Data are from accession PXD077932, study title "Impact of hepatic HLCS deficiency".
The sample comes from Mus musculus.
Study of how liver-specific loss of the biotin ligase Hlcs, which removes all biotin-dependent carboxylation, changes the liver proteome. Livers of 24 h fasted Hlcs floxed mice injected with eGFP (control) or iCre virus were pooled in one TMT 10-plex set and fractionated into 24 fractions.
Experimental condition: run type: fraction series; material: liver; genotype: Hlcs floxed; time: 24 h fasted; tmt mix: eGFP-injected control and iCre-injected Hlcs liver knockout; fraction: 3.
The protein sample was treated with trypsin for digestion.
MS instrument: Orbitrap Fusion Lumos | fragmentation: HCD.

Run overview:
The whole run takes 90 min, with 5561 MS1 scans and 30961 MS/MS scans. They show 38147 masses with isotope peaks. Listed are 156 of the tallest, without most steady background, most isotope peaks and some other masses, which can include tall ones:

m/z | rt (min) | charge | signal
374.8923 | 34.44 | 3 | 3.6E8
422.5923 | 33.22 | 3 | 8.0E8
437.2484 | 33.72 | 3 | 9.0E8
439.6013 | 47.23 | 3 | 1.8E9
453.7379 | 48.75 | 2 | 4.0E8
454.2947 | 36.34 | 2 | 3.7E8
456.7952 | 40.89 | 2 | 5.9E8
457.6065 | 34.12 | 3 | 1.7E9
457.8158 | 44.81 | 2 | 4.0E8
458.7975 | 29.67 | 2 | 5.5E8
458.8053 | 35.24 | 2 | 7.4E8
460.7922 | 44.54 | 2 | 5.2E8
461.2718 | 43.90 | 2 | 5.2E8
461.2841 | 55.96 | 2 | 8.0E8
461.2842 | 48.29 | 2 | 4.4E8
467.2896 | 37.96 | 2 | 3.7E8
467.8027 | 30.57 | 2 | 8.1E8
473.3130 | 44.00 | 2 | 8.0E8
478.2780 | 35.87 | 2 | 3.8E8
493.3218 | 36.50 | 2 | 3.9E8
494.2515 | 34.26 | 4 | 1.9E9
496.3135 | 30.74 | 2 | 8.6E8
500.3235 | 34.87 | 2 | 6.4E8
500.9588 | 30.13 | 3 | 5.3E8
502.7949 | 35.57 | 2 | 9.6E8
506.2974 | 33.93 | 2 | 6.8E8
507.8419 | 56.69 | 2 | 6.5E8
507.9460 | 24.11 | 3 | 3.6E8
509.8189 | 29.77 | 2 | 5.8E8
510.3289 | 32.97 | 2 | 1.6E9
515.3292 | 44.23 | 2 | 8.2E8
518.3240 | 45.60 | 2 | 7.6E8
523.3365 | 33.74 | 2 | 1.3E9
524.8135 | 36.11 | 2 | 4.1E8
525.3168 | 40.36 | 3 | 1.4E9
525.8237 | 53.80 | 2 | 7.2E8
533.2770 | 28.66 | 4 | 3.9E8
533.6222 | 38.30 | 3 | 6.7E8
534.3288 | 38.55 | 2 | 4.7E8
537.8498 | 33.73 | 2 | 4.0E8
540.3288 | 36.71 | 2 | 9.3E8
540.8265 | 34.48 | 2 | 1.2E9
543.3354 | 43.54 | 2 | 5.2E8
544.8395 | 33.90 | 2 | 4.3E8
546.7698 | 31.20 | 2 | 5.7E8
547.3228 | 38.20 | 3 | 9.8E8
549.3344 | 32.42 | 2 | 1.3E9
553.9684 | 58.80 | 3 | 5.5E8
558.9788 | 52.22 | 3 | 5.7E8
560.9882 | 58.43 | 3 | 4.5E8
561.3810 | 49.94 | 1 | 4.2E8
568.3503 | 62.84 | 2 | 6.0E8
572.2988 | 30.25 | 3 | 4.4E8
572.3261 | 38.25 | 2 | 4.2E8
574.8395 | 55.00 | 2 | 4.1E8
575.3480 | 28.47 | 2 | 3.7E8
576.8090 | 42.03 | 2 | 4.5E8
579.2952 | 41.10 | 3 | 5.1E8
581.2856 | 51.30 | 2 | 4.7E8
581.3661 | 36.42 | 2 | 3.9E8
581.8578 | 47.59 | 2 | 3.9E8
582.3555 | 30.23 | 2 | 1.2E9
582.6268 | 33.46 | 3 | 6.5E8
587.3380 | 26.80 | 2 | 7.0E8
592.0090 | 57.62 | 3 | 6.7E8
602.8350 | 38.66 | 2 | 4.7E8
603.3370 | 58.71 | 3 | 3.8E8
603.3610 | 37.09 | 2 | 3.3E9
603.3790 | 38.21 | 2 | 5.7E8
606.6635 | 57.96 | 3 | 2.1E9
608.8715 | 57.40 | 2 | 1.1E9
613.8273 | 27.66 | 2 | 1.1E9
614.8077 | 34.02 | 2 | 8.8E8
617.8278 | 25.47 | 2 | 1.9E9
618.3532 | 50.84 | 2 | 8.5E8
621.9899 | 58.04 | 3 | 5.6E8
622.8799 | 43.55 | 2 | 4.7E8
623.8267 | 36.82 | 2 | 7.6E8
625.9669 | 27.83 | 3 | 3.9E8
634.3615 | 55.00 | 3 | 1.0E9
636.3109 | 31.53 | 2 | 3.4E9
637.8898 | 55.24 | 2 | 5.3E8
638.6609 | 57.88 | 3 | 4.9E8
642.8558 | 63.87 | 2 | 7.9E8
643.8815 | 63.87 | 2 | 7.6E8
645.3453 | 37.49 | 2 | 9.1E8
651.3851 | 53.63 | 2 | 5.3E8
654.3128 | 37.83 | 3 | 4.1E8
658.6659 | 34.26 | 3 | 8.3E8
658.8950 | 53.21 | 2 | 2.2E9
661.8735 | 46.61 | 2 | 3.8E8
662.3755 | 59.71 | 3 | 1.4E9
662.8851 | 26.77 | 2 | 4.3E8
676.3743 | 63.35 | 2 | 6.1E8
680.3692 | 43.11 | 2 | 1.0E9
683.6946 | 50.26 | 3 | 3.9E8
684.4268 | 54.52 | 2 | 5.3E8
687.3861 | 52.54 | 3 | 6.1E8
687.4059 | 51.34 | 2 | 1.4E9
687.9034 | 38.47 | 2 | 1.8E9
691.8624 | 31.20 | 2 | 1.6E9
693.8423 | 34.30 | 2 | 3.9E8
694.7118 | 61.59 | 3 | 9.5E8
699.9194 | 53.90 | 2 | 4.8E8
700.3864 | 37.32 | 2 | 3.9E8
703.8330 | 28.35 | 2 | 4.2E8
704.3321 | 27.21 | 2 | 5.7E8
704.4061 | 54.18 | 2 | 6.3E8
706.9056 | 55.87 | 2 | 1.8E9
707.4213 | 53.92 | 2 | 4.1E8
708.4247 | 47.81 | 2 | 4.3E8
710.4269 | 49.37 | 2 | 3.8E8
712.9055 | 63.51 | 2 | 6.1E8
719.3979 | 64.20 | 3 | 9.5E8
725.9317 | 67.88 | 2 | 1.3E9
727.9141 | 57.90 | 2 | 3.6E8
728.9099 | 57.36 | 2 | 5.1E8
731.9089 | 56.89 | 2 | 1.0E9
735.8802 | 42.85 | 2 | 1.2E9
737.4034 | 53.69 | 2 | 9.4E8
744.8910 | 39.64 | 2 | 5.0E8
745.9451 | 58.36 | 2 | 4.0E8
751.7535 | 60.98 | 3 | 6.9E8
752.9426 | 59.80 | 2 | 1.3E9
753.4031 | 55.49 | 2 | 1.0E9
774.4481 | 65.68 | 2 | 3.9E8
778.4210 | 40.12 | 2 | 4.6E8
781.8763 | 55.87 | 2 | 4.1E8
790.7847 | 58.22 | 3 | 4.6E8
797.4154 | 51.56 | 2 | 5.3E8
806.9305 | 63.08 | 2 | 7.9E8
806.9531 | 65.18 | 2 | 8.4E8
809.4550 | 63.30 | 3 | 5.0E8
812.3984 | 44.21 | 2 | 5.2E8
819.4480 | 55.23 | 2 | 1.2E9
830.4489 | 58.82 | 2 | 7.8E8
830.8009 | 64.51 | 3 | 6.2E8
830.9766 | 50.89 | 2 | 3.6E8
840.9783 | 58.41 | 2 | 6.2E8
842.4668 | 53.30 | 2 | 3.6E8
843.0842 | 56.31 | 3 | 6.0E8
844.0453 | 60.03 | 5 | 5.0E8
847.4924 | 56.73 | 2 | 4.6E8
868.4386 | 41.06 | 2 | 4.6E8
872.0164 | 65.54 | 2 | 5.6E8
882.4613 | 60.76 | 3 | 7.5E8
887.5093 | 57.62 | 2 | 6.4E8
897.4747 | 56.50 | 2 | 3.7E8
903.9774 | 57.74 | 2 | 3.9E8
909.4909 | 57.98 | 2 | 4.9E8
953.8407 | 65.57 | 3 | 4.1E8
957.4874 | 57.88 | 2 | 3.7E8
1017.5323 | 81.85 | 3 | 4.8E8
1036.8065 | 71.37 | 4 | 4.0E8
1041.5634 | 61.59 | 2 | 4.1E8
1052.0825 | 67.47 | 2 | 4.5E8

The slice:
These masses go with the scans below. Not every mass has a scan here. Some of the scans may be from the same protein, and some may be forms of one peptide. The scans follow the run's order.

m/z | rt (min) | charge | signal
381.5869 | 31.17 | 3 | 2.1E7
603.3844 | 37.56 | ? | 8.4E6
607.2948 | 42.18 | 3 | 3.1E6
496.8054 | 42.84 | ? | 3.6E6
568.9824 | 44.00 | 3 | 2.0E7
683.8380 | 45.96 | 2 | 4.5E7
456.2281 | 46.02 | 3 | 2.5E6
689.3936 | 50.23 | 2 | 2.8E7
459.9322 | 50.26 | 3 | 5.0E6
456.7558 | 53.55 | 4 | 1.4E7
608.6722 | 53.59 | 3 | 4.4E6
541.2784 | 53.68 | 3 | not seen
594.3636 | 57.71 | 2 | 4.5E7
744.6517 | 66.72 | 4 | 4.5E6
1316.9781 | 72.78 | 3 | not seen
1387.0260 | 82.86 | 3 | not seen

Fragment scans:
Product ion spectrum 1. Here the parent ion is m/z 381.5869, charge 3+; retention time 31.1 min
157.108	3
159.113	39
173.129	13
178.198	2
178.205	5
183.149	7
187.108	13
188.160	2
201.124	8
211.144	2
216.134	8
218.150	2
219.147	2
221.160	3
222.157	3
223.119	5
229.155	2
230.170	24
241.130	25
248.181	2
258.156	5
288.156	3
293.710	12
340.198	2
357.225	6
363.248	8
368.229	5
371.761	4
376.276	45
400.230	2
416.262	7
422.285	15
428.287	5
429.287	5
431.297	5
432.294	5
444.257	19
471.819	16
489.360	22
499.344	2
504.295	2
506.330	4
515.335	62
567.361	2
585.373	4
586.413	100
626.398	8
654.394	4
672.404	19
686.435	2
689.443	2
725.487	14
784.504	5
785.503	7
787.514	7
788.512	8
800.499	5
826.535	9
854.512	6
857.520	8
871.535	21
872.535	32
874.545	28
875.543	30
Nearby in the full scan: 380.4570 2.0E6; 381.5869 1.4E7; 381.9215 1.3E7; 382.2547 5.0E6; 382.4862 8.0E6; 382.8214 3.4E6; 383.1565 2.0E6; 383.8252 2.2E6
Leading candidate: ISVTRPLK[TMT6plex]
Assignment confidence: 99%
Source protein: Complement factor B (Cfb, P04186)
Labelled peaks:
159.11  int(SV-CO)
173.13  a2+
183.15  int(PL-CO)
187.11  int(SV)
201.12  b2+
211.14  int(PL)
230.17  cleaved tag
258.16  int(TR)
288.16  int(SVT)
293.71  y3++
357.23  int(VTR)
363.25  y4-NH3++
371.76  y4++
376.28  y1+
422.29  y5++
444.26  int(SVTR)
471.82  y6++
489.36  y2+
506.33  y7-H2O++
515.34  y7++
586.41  y3+
626.40  a6+
654.39  b6+
725.49  y4-NH3+
826.54  y5-NH3+

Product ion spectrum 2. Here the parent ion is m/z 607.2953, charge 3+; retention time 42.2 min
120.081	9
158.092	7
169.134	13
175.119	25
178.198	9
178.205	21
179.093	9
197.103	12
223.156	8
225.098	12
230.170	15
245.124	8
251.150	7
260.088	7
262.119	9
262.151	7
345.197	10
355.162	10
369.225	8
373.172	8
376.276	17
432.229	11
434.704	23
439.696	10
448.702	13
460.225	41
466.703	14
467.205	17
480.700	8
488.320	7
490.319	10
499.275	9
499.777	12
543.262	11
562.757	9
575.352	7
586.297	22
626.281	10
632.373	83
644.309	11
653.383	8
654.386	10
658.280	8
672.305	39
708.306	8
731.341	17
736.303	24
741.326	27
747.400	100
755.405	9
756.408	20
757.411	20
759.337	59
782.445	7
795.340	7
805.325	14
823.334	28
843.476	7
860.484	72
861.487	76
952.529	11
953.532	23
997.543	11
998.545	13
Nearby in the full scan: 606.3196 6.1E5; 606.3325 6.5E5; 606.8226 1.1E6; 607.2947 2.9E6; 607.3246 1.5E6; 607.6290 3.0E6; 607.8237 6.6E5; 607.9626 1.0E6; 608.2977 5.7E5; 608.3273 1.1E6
Leading candidate: [TMT6plex]-DDM[Oxidation]ESHLDGSLISR
Assignment confidence: 99%
Source protein: Isoform Alpha of Nectin-2 (Nectin2, P32507-2) (or a close relative)
Labelled peaks:
158.09  y1-NH3+
175.12  y1+
197.10  int(SH-CO)
223.16  int(HL-CO)
225.10  int(SH)
230.17  cleaved tag
245.12  y2-NH3+
251.15  int(HL)
260.09  int(DGS)
262.15  y2+
345.20  b1+
373.17  int(LDGS)
432.23  a2+
460.23  b2+
480.70  b6++
488.32  y4+
499.28  y9++
543.26  b3-CH4SO+
575.35  y5+
632.37  y6+
672.31  b4-CH4SO+
708.31  a4+
736.30  b4+
747.40  y7+
759.34  b5-CH4SO+
795.34  a5+
805.33  b5-H2O+
823.33  b5+
860.48  y8+
861.49  y8+ iso1
997.54  y9+
998.55  y9+ iso1

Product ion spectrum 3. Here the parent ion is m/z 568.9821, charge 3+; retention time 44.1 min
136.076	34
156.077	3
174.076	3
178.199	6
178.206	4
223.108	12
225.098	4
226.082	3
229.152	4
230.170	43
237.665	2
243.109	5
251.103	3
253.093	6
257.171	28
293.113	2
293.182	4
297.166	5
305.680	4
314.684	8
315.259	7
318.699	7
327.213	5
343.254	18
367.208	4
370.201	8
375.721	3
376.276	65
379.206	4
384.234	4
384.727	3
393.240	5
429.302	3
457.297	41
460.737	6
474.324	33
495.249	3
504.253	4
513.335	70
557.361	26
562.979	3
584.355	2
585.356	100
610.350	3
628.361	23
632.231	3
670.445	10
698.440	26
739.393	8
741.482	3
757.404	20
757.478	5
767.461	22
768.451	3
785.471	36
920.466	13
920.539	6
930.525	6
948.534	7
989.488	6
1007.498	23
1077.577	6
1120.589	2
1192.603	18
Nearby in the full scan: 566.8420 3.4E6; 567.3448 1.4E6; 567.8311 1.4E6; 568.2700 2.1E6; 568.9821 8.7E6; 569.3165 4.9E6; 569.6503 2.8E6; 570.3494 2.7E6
Leading candidate: [TMT6plex]-LNQISYEDHK[TMT6plex]
Assignment confidence: 99%
Source protein: Complement factor B (Cfb, P04186)
Labelled peaks:
136.08  imm Y
223.11  int(SY-CO)
225.10  int(DH-CO)
230.17  cleaved tag
243.11  int(NQ)
251.10  int(SY)
253.09  int(DH)
257.17  y2++
293.11  int(YE)
305.68  y3-H2O++
314.68  y3++
315.26  a1+
343.25  b1+
370.20  y4-H2O++
376.28  y1+
379.21  y4++
429.30  a2+
457.30  b2+
460.74  y5++
495.25  y6-H2O++
504.25  y6++
513.34  y2+
557.36  a3+
562.98  p-H2O+++
585.36  b3+
610.35  y3-H2O+
628.36  y3+
670.45  a4+
698.44  b4+
739.39  y4-H2O+
757.40  y4+
757.48  a5+
767.46  b5-H2O+
768.45  b5-NH3+
785.47  b5+
920.47  y5+
920.54  a6+
930.53  b6-H2O+
948.53  b6+
989.49  y6-H2O+
1007.50  y6+
1077.58  b7+
1120.59  y7+
1192.60  b8+

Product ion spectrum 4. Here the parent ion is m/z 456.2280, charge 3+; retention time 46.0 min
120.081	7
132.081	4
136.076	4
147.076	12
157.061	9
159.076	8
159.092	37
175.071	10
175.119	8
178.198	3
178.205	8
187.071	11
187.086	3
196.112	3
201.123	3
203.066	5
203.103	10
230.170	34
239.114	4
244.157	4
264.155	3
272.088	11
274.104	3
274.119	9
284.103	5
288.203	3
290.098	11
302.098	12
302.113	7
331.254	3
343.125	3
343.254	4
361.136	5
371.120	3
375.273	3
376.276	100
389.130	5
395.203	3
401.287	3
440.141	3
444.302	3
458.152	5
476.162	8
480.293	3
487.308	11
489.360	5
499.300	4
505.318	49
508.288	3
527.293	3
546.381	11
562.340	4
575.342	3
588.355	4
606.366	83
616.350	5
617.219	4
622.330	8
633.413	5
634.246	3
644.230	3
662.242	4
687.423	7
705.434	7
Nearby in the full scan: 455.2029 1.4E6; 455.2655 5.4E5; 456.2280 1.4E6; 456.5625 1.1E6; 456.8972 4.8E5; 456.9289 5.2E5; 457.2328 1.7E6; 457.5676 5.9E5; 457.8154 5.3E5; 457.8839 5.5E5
Leading candidate: SSDADWVTEK[TMT6plex]
Assignment confidence: 99%
Source protein: Complement factor B (Cfb, P04186)
Labelled peaks:
147.08  a2+
157.06  b2-H2O+
159.08  int(DA-CO)
159.09  imm W
175.07  b2+
187.07  int(DA)
201.12  int(VT)
203.07  int(SD)
230.17  cleaved tag
244.16  y2-H2O++
272.09  b3-H2O+
274.10  int(SDA)
274.12  int(DW-CO)
290.10  b3+
302.10  int(DAD)
302.11  int(DW)
343.13  b4-H2O+
361.14  b4+
376.28  y1+
389.13  int(SDAD)
458.15  b5-H2O+
476.16  b5+
487.31  y2-H2O+
505.32  y2+
588.36  y3-H2O+
606.37  y3+
634.25  a6+
644.23  b6-H2O+
662.24  b6+
687.42  y4-H2O+
705.43  y4+

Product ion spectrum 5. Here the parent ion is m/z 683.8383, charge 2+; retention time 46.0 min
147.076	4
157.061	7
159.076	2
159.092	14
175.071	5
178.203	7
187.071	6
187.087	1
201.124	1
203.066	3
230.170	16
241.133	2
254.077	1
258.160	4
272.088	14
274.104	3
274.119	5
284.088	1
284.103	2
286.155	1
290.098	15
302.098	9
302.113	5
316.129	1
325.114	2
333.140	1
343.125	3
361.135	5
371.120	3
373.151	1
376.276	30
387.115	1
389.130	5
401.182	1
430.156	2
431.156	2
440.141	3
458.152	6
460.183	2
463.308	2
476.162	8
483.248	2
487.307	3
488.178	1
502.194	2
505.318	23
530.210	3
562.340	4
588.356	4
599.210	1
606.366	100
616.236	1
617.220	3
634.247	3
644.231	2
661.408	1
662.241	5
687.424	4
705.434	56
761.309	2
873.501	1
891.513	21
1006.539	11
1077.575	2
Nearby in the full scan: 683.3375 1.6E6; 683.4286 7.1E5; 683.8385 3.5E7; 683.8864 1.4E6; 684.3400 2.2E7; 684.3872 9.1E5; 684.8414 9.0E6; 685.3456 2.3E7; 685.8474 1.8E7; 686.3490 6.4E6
The same neutral mass as scan 4, at another charge and at about the same time. Recurring here: scan 4's b3+, b4+, b5+, b6+, y1+, y2+, y3+ and y4+.
Leading candidate: SSDADWVTEK[TMT6plex]
Assignment confidence: 99%
Source protein: Complement factor B (Cfb, P04186)
Labelled peaks:
147.08  a2+
157.06  b2-H2O+
159.08  int(DA-CO)
159.09  imm W
175.07  b2+
187.07  int(DA)
201.12  int(VT)
203.07  int(SD)
230.17  cleaved tag
258.16  int(WV-CO)
272.09  b3-H2O+
274.10  int(SDA)
274.12  int(DW-CO)
286.16  int(WV)
290.10  b3+
302.10  int(DAD)
302.11  int(DW)
333.14  a4+
343.13  b4-H2O+
361.14  b4+
373.15  int(ADW)
376.28  y1+
389.13  int(SDAD)
401.18  int(DWV)
458.15  b5-H2O+
476.16  b5+
487.31  y2-H2O+
488.18  int(DADW)
505.32  y2+
588.36  y3-H2O+
606.37  y3+
634.25  a6+
644.23  b6-H2O+
662.24  b6+
687.42  y4-H2O+
705.43  y4+
761.31  b7+
873.50  y5-H2O+
891.51  y5+
1006.54  y6+
1077.58  y7+

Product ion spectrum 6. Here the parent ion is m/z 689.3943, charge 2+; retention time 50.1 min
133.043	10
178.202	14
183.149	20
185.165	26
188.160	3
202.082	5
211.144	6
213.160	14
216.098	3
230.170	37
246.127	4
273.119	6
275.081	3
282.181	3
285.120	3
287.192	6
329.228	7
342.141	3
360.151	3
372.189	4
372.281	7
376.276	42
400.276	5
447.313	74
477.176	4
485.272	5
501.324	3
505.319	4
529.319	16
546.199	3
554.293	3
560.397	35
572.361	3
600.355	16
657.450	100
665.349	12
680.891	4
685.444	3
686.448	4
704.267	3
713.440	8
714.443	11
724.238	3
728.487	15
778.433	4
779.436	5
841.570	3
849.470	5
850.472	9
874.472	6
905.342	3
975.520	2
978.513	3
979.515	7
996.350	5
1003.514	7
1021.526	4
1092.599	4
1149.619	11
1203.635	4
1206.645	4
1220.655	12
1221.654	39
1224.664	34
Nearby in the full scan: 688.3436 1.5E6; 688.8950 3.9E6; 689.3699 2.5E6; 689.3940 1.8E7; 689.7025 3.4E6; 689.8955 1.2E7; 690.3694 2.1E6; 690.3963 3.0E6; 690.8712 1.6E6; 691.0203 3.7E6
Leading candidate: [TMT6plex]-GLEAIC[Carbamidomethyl]EK[TMT6plex]
Assignment confidence: 99%
Source protein: Delta(24)-sterol reductase (Dhcr24, Q8VCH6)
Labelled peaks:
133.04  imm C(cam)
230.17  cleaved tag
287.19  b1+
372.28  a2+
376.28  y1+
400.28  b2+
501.32  a3+
505.32  y2+
529.32  b3+
572.36  a4+
600.36  b4+
665.35  y3+
685.44  a5+
713.44  b5+
778.43  y4+
849.47  y5+
978.51  y6+

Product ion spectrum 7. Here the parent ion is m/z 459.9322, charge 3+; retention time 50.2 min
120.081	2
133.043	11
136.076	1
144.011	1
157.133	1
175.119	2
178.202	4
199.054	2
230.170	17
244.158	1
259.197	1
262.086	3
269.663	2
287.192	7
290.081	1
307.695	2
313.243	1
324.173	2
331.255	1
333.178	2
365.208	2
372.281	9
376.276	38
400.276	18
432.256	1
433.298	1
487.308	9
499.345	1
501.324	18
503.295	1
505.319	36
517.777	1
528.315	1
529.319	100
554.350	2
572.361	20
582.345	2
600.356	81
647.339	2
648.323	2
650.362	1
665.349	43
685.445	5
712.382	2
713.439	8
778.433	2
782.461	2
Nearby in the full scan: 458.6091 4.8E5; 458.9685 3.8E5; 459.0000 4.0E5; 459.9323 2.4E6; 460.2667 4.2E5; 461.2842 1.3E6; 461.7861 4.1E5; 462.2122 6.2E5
The same neutral mass as scan 6, at another charge and at about the same time. Recurring here: scan 6's b2+, b3+, b4+, b5+, y1+, y2+, y3+ and y4+.
Leading candidate: [TMT6plex]-GLEAIC[Carbamidomethyl]EK[TMT6plex]
Assignment confidence: 99%
Source protein: Delta(24)-sterol reductase (Dhcr24, Q8VCH6)
Labelled peaks:
133.04  imm C(cam)
230.17  cleaved tag
244.16  y2-H2O++
259.20  a1+
262.09  int(C[Carbamidomethyl]E-CO)
287.19  b1+
290.08  int(C[Carbamidomethyl]E)
324.17  y3-H2O++
333.18  y3++
372.28  a2+
376.28  y1+
400.28  b2+
487.31  y2-H2O+
501.32  a3+
505.32  y2+
529.32  b3+
572.36  a4+
582.35  b4-H2O+
600.36  b4+
647.34  y3-H2O+
648.32  y3-NH3+
665.35  y3+
685.45  a5+
713.44  b5+
778.43  y4+

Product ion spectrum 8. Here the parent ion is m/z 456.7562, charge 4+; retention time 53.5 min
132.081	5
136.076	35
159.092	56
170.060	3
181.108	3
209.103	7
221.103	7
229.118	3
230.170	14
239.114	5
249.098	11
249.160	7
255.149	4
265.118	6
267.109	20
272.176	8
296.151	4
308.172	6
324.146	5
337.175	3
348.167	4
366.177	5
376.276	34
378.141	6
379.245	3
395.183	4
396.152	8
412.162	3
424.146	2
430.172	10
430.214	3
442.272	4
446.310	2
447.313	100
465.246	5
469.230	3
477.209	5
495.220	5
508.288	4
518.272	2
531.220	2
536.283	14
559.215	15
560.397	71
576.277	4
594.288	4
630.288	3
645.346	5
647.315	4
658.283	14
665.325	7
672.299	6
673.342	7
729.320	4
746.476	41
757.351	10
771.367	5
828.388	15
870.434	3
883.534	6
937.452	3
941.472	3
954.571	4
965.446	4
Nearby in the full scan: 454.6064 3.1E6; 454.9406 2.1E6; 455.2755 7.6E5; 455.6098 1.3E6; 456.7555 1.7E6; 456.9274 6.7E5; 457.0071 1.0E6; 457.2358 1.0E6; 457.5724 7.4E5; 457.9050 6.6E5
Leading candidate: LYEHEVVAHWIAK[TMT6plex]
Assignment confidence: 99%
Source protein: Acyl-CoA dehydrogenase family member 11 (Acad11, Q80XL6)
Labelled peaks:
136.08  imm Y
159.09  imm W
181.11  int(AH-CO)
209.10  int(AH)
229.12  int(EV)
230.17  cleaved tag
239.11  int(EH-CO)
249.10  int(EH-H2O)
249.16  a2+
267.11  int(EH)
296.15  int(HW-CO)
308.17  int(VAH)
324.15  int(HW)
348.17  int(HEV-H2O)
366.18  int(HEV)
376.28  y1+
378.14  int(EHE-H2O)
395.18  int(AHW)
396.15  int(EHE)
412.16  int(YEH-H2O)
430.17  int(YEH)
442.27  y5++
447.31  y2+
465.25  int(HEVV)
495.22  int(EHEV)
559.22  int(YEHE)
560.40  y3+
672.30  b5+
746.48  y4+
771.37  b6+
870.43  b7+
883.53  y5+
941.47  b8+
954.57  y6+

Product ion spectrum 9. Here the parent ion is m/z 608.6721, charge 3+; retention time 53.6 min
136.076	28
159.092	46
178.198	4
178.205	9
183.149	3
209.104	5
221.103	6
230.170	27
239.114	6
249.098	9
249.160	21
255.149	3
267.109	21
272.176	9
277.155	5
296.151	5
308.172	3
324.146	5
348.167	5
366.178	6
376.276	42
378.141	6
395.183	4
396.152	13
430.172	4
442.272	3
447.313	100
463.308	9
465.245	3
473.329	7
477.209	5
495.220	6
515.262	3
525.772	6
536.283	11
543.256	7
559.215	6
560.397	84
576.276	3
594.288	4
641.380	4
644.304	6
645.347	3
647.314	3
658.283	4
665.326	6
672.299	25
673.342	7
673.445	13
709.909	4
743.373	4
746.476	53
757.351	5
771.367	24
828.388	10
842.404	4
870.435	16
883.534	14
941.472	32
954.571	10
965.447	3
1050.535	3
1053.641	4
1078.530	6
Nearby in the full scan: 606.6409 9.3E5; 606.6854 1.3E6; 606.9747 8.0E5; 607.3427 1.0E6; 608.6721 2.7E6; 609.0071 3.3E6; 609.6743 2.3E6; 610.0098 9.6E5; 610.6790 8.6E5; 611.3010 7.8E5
Same neutral mass as scan 8, at another charge and at about the same time. Recurring here: scan 8's b8+, y1+, y2+, y3+, y4+, y5+, y5++ and y6+.
Leading candidate: LYEHEVVAHWIAK[TMT6plex]
Assignment confidence: 99%
Source protein: Acyl-CoA dehydrogenase family member 11 (Acad11, Q80XL6)
Labelled peaks:
136.08  imm Y
159.09  imm W
209.10  int(AH)
230.17  cleaved tag
239.11  int(EH-CO)
249.10  int(EH-H2O)
249.16  a2+
267.11  int(EH)
277.16  b2+
296.15  int(HW-CO)
308.17  int(VAH)
324.15  int(HW)
348.17  int(HEV-H2O)
366.18  int(HEV)
376.28  y1+
378.14  int(EHE-H2O)
395.18  int(AHW)
396.15  int(EHE)
430.17  int(YEH)
442.27  y5++
447.31  y2+
465.25  int(HEVV)
495.22  int(EHEV)
515.26  a4+
543.26  b4+
559.22  int(YEHE)
560.40  y3+
641.38  y9++
644.30  a5+
672.30  b5+
709.91  y10++
743.37  a6+
746.48  y4+
771.37  b6+
870.44  b7+
883.53  y5+
941.47  b8+
954.57  y6+
1050.54  a9+
1053.64  y7+
1078.53  b9+

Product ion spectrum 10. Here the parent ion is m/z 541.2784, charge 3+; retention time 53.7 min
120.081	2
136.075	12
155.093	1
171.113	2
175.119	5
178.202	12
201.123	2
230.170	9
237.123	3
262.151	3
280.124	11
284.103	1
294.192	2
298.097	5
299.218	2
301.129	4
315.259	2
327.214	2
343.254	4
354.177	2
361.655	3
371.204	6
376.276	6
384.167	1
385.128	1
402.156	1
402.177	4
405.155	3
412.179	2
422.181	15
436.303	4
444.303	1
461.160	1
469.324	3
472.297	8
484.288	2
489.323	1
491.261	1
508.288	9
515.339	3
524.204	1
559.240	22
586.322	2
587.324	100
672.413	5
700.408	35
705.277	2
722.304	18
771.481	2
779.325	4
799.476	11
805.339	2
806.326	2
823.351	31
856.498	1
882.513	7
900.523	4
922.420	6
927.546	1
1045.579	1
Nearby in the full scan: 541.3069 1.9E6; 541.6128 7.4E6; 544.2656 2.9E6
Leading candidate: [TMT6plex]-LEDIVTYHC[Carbamidomethyl]SR
Assignment confidence: 99%
Source protein: Complement factor B (Cfb, P04186)
Labelled peaks:
136.08  imm Y
175.12  y1+
201.12  int(VT)
230.17  cleaved tag
262.15  y2+
280.12  y4++
298.10  int(HC[Carbamidomethyl])
301.13  int(YH)
315.26  a1+
343.25  b1+
361.66  y5++
384.17  int(TYH-H2O)
385.13  int(HC[Carbamidomethyl]S)
402.18  int(TYH)
405.16  y3-NH3+
412.18  y6++
422.18  y3+
444.30  a2+
461.16  int(YHC[Carbamidomethyl])
472.30  b2+
559.24  y4+
587.32  b3+
672.41  a4+
700.41  b4+
705.28  y5-NH3+
722.30  y5+
771.48  a5+
799.48  b5+
805.34  y6-H2O+
806.33  y6-NH3+
823.35  y6+
882.51  b6-H2O+
900.52  b6+
922.42  y7+
1045.58  b7-H2O+

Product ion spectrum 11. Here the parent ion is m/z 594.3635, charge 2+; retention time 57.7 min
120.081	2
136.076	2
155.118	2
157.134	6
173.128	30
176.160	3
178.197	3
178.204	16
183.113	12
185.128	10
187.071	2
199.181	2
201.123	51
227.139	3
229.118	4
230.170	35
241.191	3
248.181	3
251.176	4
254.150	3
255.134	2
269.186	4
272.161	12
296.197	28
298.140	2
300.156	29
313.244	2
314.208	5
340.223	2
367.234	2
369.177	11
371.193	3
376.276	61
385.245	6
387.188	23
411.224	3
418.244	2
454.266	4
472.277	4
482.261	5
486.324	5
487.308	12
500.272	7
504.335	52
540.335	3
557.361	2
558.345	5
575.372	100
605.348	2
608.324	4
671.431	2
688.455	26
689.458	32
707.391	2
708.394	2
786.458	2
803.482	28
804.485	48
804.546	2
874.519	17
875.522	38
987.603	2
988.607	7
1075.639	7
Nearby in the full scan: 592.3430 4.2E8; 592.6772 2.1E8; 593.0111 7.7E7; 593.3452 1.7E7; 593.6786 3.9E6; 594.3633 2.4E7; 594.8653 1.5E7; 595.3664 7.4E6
Leading candidate: ISLADIAQK[TMT6plex]
Assignment confidence: 99%
Source protein: 26S proteasome non-ATPase regulatory subunit 3 (Psmd3, P14685)
Labelled peaks:
157.13  int(LA-CO)
173.13  a2+
183.11  b2-H2O+
185.13  int(LA)
187.07  int(AD)
201.12  b2+
229.12  int(DI)
230.17  cleaved tag
254.15  int(SLA-H2O)
272.16  int(SLA)
296.20  b3-H2O+
300.16  int(LAD)
314.21  b3+
367.23  b4-H2O+
371.19  int(ADIA)
376.28  y1+
385.25  b4+
387.19  int(SLAD)
472.28  a5+
482.26  b5-H2O+
486.32  y2-H2O+
487.31  y2-NH3+
500.27  b5+
504.34  y2+
557.36  y3-H2O+
558.35  y3-NH3+
575.37  y3+
671.43  y4-NH3+
688.46  y4+
786.46  y5-NH3+
803.48  y5+
874.52  y6+
987.60  y7+

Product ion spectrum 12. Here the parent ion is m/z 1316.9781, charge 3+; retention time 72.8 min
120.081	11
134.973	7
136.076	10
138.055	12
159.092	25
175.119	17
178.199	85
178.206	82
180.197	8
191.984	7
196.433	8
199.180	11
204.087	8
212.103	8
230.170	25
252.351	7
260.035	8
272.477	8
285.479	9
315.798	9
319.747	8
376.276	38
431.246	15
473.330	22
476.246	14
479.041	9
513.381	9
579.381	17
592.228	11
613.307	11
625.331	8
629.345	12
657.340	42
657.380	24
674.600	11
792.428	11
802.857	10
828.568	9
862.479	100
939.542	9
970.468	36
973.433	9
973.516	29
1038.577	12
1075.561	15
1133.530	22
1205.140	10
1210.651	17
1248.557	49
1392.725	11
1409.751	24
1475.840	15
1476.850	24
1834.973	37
Leading candidate: [TMT6plex]-SNPEPTDYDWSTTSGVFPASAVAQGSQLLVHSVDR with an M+1 precursor
Assignment confidence: 90%
Source protein: Isoform Alpha of Nectin-2 (Nectin2, P32507-2) (or a close relative)
Labelled peaks:
120.08  imm F
136.08  imm Y
159.09  imm W
175.12  y1+
230.17  cleaved tag
431.25  b2+
476.25  y4+
592.23  int(PTDYD)
613.31  y5+
629.35  a4+
657.34  b4+
970.47  b7+
1133.53  b8+
1205.14  y24-H2O++
1210.65  y11+
1248.56  b9+
1392.73  y13-NH3+
1409.75  y13+
1834.97  y18+

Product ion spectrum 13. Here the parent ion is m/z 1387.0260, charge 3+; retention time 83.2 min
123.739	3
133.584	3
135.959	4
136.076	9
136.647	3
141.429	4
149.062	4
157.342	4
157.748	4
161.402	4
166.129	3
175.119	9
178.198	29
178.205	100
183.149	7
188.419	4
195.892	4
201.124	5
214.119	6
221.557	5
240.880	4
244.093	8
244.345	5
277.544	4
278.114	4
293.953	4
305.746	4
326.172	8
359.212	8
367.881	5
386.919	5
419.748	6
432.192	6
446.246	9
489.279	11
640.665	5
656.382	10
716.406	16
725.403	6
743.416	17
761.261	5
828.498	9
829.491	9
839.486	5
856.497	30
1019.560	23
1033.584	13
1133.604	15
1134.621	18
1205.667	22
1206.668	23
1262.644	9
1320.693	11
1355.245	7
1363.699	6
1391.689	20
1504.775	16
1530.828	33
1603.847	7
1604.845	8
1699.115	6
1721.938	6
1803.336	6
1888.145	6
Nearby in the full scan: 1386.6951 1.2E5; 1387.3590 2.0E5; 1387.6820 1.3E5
Leading candidate: unidentified

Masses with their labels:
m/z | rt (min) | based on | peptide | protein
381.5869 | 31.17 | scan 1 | ISVTRPLK[TMT6plex] | Cfb
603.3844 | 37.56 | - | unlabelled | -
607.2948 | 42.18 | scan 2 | [TMT6plex]-DDM[Oxidation]ESHLDGSLISR | Nectin2 (or a close relative)
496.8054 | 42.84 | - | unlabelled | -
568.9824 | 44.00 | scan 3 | [TMT6plex]-LNQISYEDHK[TMT6plex] | Cfb
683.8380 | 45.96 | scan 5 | SSDADWVTEK[TMT6plex] | Cfb
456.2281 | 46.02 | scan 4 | SSDADWVTEK[TMT6plex] | Cfb
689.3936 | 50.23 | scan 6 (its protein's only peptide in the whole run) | [TMT6plex]-GLEAIC[Carbamidomethyl]EK[TMT6plex] | Dhcr24 (rests on one peptide)
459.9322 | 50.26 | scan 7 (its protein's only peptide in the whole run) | [TMT6plex]-GLEAIC[Carbamidomethyl]EK[TMT6plex] | Dhcr24 (rests on one peptide)
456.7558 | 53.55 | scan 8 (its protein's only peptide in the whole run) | LYEHEVVAHWIAK[TMT6plex] | Acad11 (rests on one peptide)
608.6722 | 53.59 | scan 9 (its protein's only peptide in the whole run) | LYEHEVVAHWIAK[TMT6plex] | Acad11 (rests on one peptide)
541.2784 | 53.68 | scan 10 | [TMT6plex]-LEDIVTYHC[Carbamidomethyl]SR | Cfb
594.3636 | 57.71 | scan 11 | ISLADIAQK[TMT6plex] | Psmd3
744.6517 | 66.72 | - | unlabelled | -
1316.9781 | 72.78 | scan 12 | [TMT6plex]-SNPEPTDYDWSTTSGVFPASAVAQGSQLLVHSVDR with an M+1 precursor | Nectin2 (or a close relative)
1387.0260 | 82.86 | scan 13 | unlabelled | -

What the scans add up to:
- Scans 1, 3, 4, 5 and 10: 4 peptides of Complement factor B (Cfb, P04186). These scans cover residues 180-190, 326-345 and 496-503 of its 761 residues.
- Scans 2 and 12: 2 peptides of Isoform Alpha of Nectin-2 (Nectin2, P32507-2). These scans cover residues 278-312 and 449-462 of its 467 residues. Each could also come from a close relative.